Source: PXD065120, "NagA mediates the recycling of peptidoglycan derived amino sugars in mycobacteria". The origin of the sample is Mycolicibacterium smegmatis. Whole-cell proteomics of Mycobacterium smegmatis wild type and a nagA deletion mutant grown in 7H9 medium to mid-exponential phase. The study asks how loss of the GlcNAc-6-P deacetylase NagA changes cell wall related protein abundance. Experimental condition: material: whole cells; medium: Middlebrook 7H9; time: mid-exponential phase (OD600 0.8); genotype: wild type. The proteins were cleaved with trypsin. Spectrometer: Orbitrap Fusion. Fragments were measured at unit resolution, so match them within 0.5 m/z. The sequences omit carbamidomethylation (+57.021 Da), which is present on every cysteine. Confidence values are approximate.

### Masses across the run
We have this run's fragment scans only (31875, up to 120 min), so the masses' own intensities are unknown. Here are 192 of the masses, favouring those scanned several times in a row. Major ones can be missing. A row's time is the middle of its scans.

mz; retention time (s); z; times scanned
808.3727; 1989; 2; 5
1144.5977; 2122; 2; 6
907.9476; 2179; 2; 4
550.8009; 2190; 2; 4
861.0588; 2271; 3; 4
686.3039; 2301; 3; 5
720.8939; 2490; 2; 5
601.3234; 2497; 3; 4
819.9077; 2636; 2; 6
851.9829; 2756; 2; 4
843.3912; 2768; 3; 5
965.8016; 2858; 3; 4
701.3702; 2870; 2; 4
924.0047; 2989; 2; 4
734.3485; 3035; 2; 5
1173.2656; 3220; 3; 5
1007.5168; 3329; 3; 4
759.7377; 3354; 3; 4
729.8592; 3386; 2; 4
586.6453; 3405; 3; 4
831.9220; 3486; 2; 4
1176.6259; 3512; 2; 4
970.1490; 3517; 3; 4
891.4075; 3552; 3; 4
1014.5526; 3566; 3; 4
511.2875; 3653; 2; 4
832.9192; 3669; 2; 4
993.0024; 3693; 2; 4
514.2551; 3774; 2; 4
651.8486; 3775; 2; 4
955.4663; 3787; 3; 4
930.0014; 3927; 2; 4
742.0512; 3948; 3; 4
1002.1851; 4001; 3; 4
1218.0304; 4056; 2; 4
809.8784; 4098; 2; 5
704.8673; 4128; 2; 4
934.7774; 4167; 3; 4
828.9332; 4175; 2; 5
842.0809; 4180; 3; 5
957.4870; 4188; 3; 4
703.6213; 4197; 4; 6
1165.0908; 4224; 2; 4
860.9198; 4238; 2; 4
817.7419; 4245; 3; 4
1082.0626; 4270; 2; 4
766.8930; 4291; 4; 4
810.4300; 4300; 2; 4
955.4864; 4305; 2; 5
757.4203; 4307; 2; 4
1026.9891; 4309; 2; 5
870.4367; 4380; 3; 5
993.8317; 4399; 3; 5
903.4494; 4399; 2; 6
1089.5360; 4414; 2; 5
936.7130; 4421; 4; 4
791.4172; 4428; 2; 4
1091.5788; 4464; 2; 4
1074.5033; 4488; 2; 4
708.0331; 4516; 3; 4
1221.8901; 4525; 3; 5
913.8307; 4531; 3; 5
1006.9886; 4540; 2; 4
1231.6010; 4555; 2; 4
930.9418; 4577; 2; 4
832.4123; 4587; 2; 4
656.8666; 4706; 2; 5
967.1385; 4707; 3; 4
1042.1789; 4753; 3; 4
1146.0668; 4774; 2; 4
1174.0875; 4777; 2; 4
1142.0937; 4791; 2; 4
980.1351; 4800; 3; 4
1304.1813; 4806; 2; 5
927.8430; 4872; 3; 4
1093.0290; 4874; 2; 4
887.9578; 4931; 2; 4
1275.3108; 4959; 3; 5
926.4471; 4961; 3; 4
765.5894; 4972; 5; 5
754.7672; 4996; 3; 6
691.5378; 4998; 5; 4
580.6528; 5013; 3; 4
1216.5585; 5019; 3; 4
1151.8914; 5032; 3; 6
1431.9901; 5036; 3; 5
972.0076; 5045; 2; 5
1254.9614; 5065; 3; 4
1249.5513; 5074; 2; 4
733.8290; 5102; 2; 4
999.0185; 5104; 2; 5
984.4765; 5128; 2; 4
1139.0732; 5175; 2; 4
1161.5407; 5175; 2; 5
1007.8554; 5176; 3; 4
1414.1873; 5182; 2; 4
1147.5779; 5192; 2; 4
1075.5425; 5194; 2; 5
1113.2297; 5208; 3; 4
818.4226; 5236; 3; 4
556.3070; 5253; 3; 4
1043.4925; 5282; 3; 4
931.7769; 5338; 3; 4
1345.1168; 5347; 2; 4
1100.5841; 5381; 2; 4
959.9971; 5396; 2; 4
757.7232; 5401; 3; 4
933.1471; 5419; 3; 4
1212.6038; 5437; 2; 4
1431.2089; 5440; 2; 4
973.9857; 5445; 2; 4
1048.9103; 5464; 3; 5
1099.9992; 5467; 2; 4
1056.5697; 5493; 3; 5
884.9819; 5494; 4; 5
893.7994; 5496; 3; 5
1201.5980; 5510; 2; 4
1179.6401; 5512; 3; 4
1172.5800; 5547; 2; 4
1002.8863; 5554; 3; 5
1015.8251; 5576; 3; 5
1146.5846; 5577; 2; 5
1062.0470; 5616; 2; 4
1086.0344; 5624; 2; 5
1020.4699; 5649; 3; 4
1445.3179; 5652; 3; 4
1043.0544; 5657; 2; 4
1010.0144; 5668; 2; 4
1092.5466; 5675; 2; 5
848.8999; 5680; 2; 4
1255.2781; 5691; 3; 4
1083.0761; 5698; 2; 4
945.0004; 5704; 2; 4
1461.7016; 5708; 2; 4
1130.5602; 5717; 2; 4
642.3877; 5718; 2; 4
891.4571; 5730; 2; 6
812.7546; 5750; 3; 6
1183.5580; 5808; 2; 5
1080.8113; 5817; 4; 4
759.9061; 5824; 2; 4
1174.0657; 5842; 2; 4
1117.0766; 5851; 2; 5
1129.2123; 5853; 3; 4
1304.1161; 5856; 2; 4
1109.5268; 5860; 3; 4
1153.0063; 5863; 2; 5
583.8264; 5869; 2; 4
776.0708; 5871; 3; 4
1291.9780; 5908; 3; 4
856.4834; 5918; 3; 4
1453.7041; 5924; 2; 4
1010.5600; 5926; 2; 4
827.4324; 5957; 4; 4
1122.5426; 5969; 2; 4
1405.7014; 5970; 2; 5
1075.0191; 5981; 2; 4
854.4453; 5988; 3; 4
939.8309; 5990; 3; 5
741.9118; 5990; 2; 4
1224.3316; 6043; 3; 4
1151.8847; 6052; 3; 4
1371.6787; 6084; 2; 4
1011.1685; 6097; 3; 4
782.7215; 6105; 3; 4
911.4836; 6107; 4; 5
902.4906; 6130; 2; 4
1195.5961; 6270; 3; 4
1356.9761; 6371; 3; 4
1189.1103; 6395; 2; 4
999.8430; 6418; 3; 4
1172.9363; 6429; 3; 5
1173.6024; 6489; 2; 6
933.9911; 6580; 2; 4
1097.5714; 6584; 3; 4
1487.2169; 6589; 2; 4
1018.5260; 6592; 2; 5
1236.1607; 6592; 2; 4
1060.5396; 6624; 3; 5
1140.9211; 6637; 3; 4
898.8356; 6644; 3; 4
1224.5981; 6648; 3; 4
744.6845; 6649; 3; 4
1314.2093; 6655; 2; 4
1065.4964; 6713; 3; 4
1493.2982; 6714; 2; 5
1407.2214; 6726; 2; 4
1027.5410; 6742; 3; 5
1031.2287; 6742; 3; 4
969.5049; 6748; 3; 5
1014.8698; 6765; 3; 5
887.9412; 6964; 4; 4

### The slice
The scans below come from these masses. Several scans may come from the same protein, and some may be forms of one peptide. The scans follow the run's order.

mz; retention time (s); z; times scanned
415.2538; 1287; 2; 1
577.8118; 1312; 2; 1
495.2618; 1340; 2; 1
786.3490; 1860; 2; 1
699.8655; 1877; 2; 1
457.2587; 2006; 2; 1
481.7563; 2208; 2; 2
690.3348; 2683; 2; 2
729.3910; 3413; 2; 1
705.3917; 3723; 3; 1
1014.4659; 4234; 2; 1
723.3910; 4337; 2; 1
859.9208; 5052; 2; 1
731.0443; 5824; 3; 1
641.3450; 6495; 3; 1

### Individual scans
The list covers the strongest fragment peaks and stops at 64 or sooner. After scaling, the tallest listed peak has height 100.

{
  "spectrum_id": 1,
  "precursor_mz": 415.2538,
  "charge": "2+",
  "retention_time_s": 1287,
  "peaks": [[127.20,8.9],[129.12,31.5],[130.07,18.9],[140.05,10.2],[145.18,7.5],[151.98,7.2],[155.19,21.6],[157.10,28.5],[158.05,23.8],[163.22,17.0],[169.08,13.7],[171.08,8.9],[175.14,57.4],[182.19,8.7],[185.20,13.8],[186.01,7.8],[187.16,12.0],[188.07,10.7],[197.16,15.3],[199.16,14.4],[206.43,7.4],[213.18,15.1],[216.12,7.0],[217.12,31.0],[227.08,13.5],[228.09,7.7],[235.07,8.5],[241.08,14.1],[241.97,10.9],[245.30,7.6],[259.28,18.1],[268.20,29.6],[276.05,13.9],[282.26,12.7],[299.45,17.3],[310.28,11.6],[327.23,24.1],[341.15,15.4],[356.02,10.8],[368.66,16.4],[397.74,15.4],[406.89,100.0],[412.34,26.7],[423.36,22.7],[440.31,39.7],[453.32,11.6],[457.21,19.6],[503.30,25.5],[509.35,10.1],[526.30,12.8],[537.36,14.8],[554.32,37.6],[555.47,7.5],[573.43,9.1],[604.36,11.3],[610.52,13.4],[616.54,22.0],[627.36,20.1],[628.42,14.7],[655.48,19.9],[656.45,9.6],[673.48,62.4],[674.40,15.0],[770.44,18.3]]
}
Proposed peptide: RGIINTR
Certainty: 0.99
From: Pup deamidase/depupylase (dop, A0QZ49)
Peak identities: a1 at 129.12, y1-H2O at 157.10, y1 at 175.14, b2-NH3 at 197.16, y2 at 276.05, b3-NH3 at 310.28, b3 at 327.23, b4 at 440.31, y4 at 503.30, b5-NH3 at 537.36, b5 at 554.32, b5 M+1 at 555.47, y5 at 616.54, b6 at 655.48, b6 M+1 at 656.45, y6 at 673.48, y6 M+1 at 674.40

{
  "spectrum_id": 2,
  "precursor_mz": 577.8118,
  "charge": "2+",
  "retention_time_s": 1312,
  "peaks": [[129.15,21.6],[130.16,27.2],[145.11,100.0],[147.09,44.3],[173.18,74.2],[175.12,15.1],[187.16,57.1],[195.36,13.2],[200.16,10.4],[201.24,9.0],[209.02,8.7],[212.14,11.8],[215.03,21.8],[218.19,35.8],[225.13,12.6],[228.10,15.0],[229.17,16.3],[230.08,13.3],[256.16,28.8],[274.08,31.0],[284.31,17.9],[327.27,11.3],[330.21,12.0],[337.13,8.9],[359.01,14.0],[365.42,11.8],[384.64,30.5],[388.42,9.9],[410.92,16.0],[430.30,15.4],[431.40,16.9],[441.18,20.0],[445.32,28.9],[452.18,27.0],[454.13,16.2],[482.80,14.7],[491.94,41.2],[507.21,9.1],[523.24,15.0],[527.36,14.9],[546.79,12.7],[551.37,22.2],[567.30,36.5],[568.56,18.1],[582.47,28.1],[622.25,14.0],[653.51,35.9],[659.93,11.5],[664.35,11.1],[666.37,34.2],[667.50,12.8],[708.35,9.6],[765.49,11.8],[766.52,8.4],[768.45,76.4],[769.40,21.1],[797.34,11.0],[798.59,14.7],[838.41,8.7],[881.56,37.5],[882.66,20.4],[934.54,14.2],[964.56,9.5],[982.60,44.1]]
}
Proposed peptide: TATLDAHGAVAK
Certainty: 0.99
From: Putative S-adenosyl-L-methionine-dependent methyltransferase MSMEG_0093 (MSMEG_0093, A0QNM1)
Peak identities: y1-H2O at 129.15, y1-NH3 at 130.16, a2 at 145.11, y1 at 147.09, b2 at 173.18, y2-H2O at 200.16, y2 at 218.19, b3-H2O at 256.16, b3 at 274.08, y7++ at 327.27, y8++ or b8++ at 384.64, y4 at 388.42, y5 at 445.32, y10++ at 491.94, y11++ at 527.36, y6 at 582.47, y7 at 653.51, y8 at 768.45, y8 M+1 at 769.40, b9 at 838.41, y9 at 881.56, y9 M+1 at 882.66, y10-H2O at 964.56, y10 at 982.60

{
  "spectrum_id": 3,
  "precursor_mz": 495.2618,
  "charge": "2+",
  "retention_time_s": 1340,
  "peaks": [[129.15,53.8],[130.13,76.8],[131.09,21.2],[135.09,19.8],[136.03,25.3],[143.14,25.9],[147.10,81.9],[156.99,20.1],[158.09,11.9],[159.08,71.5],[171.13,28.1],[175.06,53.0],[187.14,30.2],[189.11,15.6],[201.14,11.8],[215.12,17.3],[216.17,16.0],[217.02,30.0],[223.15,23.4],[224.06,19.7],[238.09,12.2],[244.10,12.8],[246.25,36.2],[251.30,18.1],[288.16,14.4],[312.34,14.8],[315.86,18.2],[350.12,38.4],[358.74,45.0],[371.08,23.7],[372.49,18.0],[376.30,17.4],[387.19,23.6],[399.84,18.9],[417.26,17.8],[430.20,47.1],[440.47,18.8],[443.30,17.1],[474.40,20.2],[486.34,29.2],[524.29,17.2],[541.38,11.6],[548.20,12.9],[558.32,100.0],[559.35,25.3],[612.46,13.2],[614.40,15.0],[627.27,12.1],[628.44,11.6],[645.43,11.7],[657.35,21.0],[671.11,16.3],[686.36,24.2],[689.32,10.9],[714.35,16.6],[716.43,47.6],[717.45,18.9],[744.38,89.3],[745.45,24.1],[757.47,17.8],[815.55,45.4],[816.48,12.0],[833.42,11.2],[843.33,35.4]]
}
Proposed peptide: SRGEQWVK
Certainty: 0.98
From: Phosphoribosyl-AMP cyclohydrolase (hisI, A0QX88)
Peak identities: y1-H2O at 129.15, y1-NH3 at 130.13, y1 at 147.10, imm W at 159.08, b2 at 244.10, y2 at 246.25, b4 at 430.20, precursor-H2O++ at 486.34, b5 at 558.32, b5 M+1 at 559.35, y5 at 689.32, b6 at 744.38, b6 M+1 at 745.45, b7 at 843.33

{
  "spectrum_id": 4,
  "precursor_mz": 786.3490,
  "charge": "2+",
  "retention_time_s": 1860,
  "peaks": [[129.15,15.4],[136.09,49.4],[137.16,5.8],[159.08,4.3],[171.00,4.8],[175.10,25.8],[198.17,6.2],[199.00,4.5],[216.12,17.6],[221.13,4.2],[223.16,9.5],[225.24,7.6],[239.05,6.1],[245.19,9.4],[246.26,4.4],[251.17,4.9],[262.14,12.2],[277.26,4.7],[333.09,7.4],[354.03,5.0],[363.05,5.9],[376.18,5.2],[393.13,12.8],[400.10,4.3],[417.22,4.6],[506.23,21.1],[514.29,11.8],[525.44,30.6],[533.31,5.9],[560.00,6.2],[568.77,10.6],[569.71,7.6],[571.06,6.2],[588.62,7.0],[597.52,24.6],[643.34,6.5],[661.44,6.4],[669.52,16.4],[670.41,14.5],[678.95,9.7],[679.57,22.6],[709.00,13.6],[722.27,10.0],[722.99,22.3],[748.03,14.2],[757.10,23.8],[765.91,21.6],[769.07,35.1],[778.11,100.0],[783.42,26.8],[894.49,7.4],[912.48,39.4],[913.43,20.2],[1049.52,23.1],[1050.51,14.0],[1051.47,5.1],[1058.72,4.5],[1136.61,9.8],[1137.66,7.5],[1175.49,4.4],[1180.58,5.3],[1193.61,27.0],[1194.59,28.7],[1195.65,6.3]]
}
Proposed peptide: GASYGSHENYLMSR
Certainty: 0.99
From: Pup deamidase/depupylase (dop, A0QZ49)
Peak identities: b2 at 129.15, imm Y at 136.09, y1 at 175.10, b3-H2O at 198.17, b3 at 216.12, y2-NH3 at 245.19, y2 at 262.14, y3-NH3 at 376.18, y3 at 393.13, y4 at 506.23, y8++ at 525.44, y9++ at 568.77, y10++ at 597.52, y5 at 669.52, y11++ at 678.95, y12++ at 722.27, y6 at 783.42, y7-H2O at 894.49, y7 at 912.48, y7 M+1 at 913.43, y8 at 1049.52, y8 M+1 at 1050.51, y9 at 1136.61, y9 M+1 at 1137.66, y10-H2O at 1175.49, y10 at 1193.61

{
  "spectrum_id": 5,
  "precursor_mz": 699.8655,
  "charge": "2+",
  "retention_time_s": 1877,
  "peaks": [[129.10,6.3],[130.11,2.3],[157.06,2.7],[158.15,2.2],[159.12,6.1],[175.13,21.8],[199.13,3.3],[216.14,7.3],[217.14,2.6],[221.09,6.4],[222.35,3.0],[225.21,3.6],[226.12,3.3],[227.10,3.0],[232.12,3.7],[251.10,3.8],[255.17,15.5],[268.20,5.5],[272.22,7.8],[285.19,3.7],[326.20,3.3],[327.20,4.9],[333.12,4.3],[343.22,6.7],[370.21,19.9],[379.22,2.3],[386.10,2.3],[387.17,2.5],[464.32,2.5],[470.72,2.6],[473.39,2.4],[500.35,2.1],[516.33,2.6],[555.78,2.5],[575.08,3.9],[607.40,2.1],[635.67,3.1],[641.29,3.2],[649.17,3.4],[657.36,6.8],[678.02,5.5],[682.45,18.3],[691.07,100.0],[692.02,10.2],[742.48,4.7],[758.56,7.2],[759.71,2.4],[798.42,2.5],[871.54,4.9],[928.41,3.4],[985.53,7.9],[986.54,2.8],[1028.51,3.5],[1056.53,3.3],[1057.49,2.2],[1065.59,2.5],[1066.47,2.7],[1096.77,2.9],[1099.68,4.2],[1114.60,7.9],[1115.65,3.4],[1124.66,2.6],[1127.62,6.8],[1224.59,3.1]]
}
Proposed peptide: QRENLTWQAPR
Certainty: 0.99
From: Pup deamidase/depupylase (dop, A0QZ49)
Peak identities: y1-H2O at 157.06, imm W at 159.12, y1 at 175.13, y2-NH3 at 255.17, b2-NH3 at 268.20, y2 at 272.22, b2 at 285.19, y3-NH3 at 326.20, y3 at 343.22, a4 at 500.35, b5 at 641.29, y5 at 657.36, precursor-H2O++ at 691.07, b6 at 742.48, y6 at 758.56, y6 M+1 at 759.71, y7 at 871.54, b7 at 928.41, y8 at 985.53, y8 M+1 at 986.54, b8 at 1056.53, b8 M+1 at 1057.49, y9 at 1114.60, y9 M+1 at 1115.65, b9 at 1127.62, b10 at 1224.59

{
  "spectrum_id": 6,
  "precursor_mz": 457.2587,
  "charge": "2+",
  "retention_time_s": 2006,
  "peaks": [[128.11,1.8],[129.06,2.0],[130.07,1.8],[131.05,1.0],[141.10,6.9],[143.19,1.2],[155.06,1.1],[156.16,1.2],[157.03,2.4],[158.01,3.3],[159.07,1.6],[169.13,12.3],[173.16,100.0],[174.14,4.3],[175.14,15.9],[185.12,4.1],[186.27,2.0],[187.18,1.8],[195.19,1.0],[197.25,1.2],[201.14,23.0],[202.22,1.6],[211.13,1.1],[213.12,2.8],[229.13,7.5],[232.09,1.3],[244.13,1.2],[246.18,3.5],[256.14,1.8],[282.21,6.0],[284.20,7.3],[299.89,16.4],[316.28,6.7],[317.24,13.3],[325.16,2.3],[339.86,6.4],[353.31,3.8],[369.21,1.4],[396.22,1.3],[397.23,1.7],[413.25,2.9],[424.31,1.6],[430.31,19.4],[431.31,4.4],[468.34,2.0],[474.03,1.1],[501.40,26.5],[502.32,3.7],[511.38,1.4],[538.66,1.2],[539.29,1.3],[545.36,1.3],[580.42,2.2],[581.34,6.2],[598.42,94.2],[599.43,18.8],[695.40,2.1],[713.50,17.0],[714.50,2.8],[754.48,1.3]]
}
Proposed peptide: SLDPAIAAR
Certainty: 0.99
From: Phosphoribosyl-AMP cyclohydrolase (hisI, A0QX88)
Peak identities: a2 at 173.16, y1 at 175.14, b2 at 201.14, y2-NH3 at 229.13, y2 at 246.18, y6++ at 299.89, b3 at 316.28, y3 at 317.24, y4 at 430.31, y4 M+1 at 431.31, y5 at 501.40, y5 M+1 at 502.32, y6-NH3 at 581.34, y6 at 598.42, y6 M+1 at 599.43, y7-H2O at 695.40, y7 at 713.50, y7 M+1 at 714.50

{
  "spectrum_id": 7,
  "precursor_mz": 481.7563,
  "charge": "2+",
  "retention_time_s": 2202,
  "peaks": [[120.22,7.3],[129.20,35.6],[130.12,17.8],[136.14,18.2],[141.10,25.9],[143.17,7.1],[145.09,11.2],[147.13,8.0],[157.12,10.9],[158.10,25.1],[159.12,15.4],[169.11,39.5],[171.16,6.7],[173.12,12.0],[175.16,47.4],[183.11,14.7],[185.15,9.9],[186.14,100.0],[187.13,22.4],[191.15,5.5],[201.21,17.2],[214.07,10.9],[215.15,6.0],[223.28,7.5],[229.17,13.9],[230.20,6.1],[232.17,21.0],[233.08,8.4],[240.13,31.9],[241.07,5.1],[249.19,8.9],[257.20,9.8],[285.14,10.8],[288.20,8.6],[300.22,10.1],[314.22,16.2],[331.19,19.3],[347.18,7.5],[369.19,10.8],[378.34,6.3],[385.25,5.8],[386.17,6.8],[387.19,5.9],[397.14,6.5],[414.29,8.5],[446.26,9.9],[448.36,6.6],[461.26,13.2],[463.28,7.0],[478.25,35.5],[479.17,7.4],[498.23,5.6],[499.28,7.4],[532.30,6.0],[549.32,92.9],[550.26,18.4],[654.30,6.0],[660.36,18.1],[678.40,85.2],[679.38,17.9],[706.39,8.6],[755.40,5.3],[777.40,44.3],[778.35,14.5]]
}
Proposed peptide: ANVEAFGVR
Certainty: 0.99
From: Precorrin-6Y C5,15-methyltransferase CobL (cobL, I7GAR4)
Peak identities: imm F at 120.22, y1-H2O at 157.12, a2 or y1-NH3 at 158.10, b2-NH3 at 169.11, y1 at 175.16, b2 at 186.14, y4++ at 240.13, a3 or y2-NH3 at 257.20, b3 at 285.14, y3-NH3 at 314.22, y3 at 331.19, a4 at 386.17, b4-NH3 at 397.14, b4 at 414.29, y8++ at 446.26, y4-NH3 at 461.26, y4 at 478.25, y4 M+1 at 479.17, y5-NH3 at 532.30, y5 at 549.32, y5 M+1 at 550.26, y6-H2O at 660.36, y6 at 678.40, y6 M+1 at 679.38, y7 at 777.40, y7 M+1 at 778.35

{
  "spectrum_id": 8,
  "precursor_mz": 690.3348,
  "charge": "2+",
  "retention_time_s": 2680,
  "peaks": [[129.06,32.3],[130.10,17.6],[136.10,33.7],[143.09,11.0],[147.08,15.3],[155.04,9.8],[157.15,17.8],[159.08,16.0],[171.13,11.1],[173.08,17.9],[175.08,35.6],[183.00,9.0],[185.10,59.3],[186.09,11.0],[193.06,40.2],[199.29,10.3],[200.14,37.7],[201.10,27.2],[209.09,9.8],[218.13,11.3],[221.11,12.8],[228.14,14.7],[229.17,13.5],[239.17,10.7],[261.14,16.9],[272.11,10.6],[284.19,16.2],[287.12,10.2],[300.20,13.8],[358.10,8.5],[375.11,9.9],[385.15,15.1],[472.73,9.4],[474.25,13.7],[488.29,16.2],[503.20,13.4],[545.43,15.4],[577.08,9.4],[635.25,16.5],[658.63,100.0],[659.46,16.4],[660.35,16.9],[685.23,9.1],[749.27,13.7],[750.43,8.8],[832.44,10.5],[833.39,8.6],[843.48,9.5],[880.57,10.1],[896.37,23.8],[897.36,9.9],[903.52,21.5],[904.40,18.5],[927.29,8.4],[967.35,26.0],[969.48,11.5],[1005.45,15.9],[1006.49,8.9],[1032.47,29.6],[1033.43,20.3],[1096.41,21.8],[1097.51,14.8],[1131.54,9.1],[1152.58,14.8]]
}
Proposed peptide: IAVEAFNM[Oxidation]SPER
Certainty: 0.99
From: Putative S-adenosyl-L-methionine-dependent methyltransferase MSMEG_0093 (MSMEG_0093, A0QNM1)
Peak identities: a2 at 157.15, y1 at 175.08, b2 at 185.10, b3 at 284.19, y2-NH3 at 287.12, y6++ at 375.11, a4 at 385.15, y4 at 488.29, y5 at 635.25, y6 at 749.27, y7 at 896.37, y7 M+1 at 897.36, y8 at 967.35, y9 at 1096.41, y9 M+1 at 1097.51

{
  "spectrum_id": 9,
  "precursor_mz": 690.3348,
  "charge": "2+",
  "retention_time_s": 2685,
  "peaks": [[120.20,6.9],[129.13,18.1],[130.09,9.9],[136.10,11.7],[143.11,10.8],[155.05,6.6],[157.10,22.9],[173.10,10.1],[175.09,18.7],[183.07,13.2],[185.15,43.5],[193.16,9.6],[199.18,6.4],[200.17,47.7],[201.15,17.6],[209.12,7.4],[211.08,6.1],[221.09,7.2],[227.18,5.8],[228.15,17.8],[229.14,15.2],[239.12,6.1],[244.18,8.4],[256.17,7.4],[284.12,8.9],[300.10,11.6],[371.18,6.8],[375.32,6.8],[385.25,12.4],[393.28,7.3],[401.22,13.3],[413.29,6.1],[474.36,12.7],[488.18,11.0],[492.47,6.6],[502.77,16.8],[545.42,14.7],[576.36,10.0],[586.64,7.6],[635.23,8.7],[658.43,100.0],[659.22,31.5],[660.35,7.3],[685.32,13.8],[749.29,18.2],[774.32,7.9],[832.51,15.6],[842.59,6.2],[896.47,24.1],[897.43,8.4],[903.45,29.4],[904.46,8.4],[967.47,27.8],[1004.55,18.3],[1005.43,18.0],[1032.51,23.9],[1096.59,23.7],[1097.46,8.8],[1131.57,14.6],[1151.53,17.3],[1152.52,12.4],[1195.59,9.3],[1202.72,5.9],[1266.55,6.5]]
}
The same precursor as scan 8 and at about the same time. The peaks in common include that scan's y1, y4, y5, y6, y6++, y7, y8 and y9.
Proposed peptide: IAVEAFNM[Oxidation]SPER
Certainty: 0.99
From: Putative S-adenosyl-L-methionine-dependent methyltransferase MSMEG_0093 (MSMEG_0093, A0QNM1)
Peak identities: imm F at 120.20, a2 or y1-H2O at 157.10, y1 at 175.09, b2 at 185.15, a3 at 256.17, b3 at 284.12, y6++ at 375.32, a4 at 385.25, y3 at 401.22, b4 at 413.29, y4 at 488.18, y5 at 635.23, y6 at 749.29, y7 at 896.47, y7 M+1 at 897.43, y8 at 967.47, y9 at 1096.59, y9 M+1 at 1097.46, y10 at 1195.59, y11 at 1266.55

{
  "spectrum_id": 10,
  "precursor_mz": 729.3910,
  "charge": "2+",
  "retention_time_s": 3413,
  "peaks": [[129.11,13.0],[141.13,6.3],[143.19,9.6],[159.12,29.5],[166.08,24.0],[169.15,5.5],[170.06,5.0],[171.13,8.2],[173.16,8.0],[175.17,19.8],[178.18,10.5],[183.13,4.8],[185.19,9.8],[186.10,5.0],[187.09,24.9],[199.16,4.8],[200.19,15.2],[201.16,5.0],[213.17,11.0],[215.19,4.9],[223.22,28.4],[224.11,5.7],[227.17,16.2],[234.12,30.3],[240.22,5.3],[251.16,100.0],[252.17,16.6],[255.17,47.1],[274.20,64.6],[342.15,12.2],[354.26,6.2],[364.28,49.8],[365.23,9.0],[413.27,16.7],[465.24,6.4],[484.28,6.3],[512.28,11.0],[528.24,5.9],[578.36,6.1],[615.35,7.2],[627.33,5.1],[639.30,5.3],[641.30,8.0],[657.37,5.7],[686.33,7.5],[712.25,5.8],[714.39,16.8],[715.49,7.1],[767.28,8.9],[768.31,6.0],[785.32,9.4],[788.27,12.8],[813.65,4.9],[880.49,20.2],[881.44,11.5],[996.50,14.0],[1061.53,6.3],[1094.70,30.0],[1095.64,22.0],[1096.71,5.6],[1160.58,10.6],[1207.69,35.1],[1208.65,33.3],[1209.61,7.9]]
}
Proposed peptide: LHLVDLQYSDVR
Certainty: 0.99
From: Pup deamidase/depupylase (dop, A0QZ49)
Peak identities: y1 at 175.17, a2 at 223.22, b2 at 251.16, y2 at 274.20, b3 at 364.28, b3 M+1 at 365.23, b5 at 578.36, y5 at 639.30, y6 at 767.28, y7 at 880.49, y7 M+1 at 881.44, y9 at 1094.70, y9 M+1 at 1095.64, y10 at 1207.69, y10 M+1 at 1208.65

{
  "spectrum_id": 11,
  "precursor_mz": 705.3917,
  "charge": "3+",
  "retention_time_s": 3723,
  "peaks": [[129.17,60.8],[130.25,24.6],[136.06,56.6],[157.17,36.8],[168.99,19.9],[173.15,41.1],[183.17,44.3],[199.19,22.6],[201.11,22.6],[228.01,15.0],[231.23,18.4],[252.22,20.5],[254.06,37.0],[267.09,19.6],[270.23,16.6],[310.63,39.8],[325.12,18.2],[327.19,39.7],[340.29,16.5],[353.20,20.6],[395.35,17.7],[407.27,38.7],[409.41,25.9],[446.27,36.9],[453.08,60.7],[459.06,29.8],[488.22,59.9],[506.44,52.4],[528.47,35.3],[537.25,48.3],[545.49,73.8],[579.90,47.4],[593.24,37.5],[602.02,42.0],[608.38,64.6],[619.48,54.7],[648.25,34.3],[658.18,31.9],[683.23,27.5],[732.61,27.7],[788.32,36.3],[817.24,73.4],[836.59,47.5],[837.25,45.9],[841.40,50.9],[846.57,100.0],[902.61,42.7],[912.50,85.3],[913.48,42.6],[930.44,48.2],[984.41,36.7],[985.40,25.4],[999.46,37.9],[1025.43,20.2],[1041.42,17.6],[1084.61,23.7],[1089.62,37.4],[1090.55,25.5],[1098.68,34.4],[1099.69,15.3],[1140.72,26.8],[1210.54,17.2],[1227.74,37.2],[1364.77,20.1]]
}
Proposed peptide: RLHVIIGDANLAETSTYLK
Certainty: 0.99
From: Pup deamidase/depupylase (dop, A0QZ49)
Peak identities: a1 or y1-H2O at 129.17, imm Y at 136.06, b2-H2O at 252.22, b2 at 270.23, b7++ at 395.35, b3 at 407.27, b8++ at 453.08, b9++ at 488.22, b4 at 506.44, b10++ at 545.49, b11++ at 602.02, b5 at 619.48, b6 at 732.61, y7 at 841.40, b16++ at 846.57, y8 at 912.50, y8 M+1 at 913.48, b18++ at 984.41, y9 at 1025.43, b10 at 1089.62, b10 M+1 at 1090.55, y11 at 1210.54

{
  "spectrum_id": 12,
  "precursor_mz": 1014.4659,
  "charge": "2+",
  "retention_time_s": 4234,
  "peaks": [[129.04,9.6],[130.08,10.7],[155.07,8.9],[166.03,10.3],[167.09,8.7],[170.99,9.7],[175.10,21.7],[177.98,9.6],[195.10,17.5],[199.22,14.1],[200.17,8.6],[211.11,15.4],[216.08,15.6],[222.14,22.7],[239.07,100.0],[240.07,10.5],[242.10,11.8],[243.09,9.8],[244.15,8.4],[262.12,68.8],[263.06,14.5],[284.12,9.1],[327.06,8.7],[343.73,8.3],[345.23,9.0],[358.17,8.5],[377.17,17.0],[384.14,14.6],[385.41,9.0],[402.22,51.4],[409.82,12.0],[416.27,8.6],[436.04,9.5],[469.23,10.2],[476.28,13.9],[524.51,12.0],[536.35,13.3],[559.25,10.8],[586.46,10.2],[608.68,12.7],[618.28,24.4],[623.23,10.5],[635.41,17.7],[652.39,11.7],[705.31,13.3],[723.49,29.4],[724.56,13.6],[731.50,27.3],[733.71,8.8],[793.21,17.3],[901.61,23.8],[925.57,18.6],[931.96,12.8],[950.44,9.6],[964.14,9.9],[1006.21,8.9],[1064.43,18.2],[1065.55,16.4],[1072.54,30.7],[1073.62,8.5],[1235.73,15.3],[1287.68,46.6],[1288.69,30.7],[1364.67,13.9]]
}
Proposed peptide: THYFDEYFSDVAHAGIR
Certainty: 0.99
From: Putative S-adenosyl-L-methionine-dependent methyltransferase MSMEG_0093 (MSMEG_0093, A0QNM1)
Peak identities: y1 at 175.10, a2 at 211.11, b2 at 239.07, y3 at 345.23, b3-H2O at 384.14, b3 at 402.22, y4 at 416.27, y5-NH3 at 536.35, y11++ at 618.28, y7 at 723.49, y7 M+1 at 724.56, b6 at 793.21, y9 at 925.57, y16++ at 964.14, y10 at 1072.54, y10 M+1 at 1073.62, y11 at 1235.73, b10-H2O at 1287.68, b10-H2O M+1 at 1288.69, y12 at 1364.67

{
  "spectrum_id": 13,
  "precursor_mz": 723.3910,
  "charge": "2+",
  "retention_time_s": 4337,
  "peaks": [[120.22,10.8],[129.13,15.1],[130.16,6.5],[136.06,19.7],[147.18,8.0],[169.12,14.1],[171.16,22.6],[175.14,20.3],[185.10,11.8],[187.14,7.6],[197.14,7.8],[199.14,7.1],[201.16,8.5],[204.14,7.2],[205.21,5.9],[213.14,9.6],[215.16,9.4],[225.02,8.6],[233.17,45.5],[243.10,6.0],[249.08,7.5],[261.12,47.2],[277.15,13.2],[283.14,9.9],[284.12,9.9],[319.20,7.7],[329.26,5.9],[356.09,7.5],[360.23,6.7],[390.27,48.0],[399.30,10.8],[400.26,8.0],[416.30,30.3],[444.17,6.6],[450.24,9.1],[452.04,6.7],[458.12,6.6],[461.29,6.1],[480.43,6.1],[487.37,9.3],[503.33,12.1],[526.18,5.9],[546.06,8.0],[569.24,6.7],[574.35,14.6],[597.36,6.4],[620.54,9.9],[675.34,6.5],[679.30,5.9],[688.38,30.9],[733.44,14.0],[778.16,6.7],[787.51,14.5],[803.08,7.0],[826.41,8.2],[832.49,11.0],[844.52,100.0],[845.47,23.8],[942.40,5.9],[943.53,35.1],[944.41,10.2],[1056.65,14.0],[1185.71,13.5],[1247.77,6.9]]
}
Proposed peptide: LFELVGVNSAPGSR
Certainty: 0.99
From: Putative S-adenosyl-L-methionine-dependent methyltransferase MSMEG_0093 (MSMEG_0093, A0QNM1)
Peak identities: imm F at 120.22, y1 at 175.14, a2 at 233.17, b2-H2O at 243.10, b2 at 261.12, y3 at 319.20, b3 at 390.27, y4-NH3 at 399.30, y4 at 416.30, y5 at 487.37, b4 at 503.33, y6 at 574.35, y7 at 688.38, y8 at 787.51, y9-H2O at 826.41, y9 at 844.52, y9 M+1 at 845.47, y10 at 943.53, y10 M+1 at 944.41, y11 at 1056.65, y12 at 1185.71

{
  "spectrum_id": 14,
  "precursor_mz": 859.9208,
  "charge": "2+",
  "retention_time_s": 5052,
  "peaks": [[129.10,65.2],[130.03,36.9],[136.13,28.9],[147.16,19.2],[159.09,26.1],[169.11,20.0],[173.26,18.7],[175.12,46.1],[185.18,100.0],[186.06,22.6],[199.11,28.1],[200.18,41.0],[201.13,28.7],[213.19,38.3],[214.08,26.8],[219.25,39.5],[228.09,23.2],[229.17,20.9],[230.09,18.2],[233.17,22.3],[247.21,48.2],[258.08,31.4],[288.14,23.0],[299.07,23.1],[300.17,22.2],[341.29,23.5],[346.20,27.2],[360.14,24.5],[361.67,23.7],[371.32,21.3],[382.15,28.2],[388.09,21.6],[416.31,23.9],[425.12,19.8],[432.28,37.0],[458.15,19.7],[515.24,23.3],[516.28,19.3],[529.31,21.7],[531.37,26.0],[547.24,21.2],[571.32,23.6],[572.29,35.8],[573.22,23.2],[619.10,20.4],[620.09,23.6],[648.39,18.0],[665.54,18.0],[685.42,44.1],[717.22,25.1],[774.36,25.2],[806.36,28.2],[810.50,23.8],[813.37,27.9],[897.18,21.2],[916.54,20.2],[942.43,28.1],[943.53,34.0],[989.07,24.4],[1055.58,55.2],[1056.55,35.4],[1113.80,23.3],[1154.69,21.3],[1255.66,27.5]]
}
Proposed peptide: GDSGFTVLEQLGGPGER
Certainty: 0.99
From: Precorrin-6Y C5,15-methyltransferase CobL (cobL, I7GAR4)
Peak identities: y1 at 175.12, b4-H2O at 299.07, y4 at 458.15, y5 at 515.24, b6-H2O at 547.24, y6 at 572.29, y7 at 685.42, y8 at 813.37, y9 at 942.43, y10 at 1055.58, y10 M+1 at 1056.55, y11 at 1154.69, y12 at 1255.66

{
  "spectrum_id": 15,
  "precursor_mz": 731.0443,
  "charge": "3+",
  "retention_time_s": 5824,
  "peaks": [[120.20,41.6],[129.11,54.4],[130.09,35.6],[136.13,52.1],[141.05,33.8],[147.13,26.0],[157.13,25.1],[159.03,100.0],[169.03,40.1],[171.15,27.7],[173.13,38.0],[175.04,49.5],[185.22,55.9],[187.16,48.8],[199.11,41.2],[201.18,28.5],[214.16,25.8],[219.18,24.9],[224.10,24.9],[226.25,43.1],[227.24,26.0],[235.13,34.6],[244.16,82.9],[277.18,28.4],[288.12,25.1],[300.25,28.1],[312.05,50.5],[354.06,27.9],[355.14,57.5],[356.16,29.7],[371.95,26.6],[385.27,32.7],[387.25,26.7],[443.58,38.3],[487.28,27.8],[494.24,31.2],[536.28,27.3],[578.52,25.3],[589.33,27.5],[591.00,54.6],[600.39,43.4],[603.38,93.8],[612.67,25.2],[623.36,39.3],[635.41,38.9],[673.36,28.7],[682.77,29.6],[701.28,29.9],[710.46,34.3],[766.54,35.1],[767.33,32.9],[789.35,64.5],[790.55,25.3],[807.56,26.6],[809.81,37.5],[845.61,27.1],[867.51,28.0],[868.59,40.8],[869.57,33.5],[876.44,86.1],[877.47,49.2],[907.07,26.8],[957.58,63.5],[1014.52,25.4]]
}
Proposed peptide: AFRLDWPAGTTVFEIDQPK
Certainty: 0.99
From: Putative S-adenosyl-L-methionine-dependent methyltransferase MSMEG_0093 (MSMEG_0093, A0QNM1)
Peak identities: imm F at 120.20, y1-H2O at 129.11, y1 at 147.13, imm W at 159.03, b2-H2O at 201.18, b2 at 219.18, y2 at 244.16, y4 at 487.28, y10++ at 589.33, y5 at 600.39, b5 at 603.38, b6 at 789.35, b6 M+1 at 790.55, y7 at 876.44, y7 M+1 at 877.47, b8 at 957.58, b9 at 1014.52

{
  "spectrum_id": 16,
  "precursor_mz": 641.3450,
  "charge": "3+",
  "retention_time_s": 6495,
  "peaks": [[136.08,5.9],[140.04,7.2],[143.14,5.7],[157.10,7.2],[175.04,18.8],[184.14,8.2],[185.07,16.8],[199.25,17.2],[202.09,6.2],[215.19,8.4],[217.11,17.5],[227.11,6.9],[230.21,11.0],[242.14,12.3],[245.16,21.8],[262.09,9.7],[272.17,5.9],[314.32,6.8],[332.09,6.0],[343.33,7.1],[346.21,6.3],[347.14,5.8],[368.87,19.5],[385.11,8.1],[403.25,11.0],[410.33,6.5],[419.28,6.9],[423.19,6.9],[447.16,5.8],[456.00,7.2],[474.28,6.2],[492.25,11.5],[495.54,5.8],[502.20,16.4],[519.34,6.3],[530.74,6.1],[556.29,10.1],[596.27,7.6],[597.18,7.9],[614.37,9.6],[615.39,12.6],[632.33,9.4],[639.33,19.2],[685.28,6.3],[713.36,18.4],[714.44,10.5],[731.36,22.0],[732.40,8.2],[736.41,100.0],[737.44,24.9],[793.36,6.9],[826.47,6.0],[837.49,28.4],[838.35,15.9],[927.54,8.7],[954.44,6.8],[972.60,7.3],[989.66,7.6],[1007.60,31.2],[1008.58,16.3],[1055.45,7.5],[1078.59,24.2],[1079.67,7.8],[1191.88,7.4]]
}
Proposed peptide: QTPFSAVIAGLTPFMVSR
Certainty: 0.99
From: Pup deamidase/depupylase (dop, A0QZ49)
Peak identities: y1-H2O at 157.10, y1 at 175.04, a2 at 202.09, b2 at 230.21, y2-NH3 at 245.16, y2 at 262.09, y6++ at 368.87, y7++ at 419.28, y4 at 492.25, y11++ at 596.27, b6-H2O at 614.37, b6 at 632.33, y5 at 639.33, b7-H2O at 713.36, b7-H2O M+1 at 714.44, b7 at 731.36, b7 M+1 at 732.40, y6 at 736.41, y6 M+1 at 737.44, b8-H2O at 826.47, y7 at 837.49, y7 M+1 at 838.35, b10-H2O at 954.44, b10 at 972.60, y9 at 1007.60, y9 M+1 at 1008.58, y10 at 1078.59, y10 M+1 at 1079.67

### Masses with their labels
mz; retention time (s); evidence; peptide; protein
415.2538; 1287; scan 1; RGIINTR; dop
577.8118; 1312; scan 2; TATLDAHGAVAK; MSMEG_0093
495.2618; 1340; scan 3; SRGEQWVK; hisI
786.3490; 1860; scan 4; GASYGSHENYLMSR; dop
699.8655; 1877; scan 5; QRENLTWQAPR; dop
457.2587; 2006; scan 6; SLDPAIAAR; hisI
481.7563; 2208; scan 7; ANVEAFGVR; cobL
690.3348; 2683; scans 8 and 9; IAVEAFNM[Oxidation]SPER; MSMEG_0093
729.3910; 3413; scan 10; LHLVDLQYSDVR; dop
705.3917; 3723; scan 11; RLHVIIGDANLAETSTYLK; dop
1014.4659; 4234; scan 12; THYFDEYFSDVAHAGIR; MSMEG_0093
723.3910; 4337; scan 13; LFELVGVNSAPGSR; MSMEG_0093
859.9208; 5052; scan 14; GDSGFTVLEQLGGPGER; cobL
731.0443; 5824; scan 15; AFRLDWPAGTTVFEIDQPK; MSMEG_0093
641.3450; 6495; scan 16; QTPFSAVIAGLTPFMVSR; dop

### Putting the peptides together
- Scans 1, 4, 5, 10, 11 and 16: 6 peptides of Pup deamidase/depupylase (dop, A0QZ49). These scans cover residues 150-181, 222-228, 240-258 and 373-395 of its 498 residues.
- Scans 2, 8, 9, 12, 13 and 15: 5 peptides of Putative S-adenosyl-L-methionine-dependent methyltransferase MSMEG_0093 (MSMEG_0093, A0QNM1). These scans cover residues 90-106, 119-137, 143-154 and 202-227 of its 317 residues.
- Scans 3 and 6: 2 peptides of Phosphoribosyl-AMP cyclohydrolase (hisI, A0QX88). These scans cover residues 2-10 and 57-64 of its 115 residues.
- Scans 7 and 14: 2 peptides of Precorrin-6Y C5,15-methyltransferase CobL (cobL, I7GAR4). These scans cover residues 163-179 and 286-294 of its 394 residues.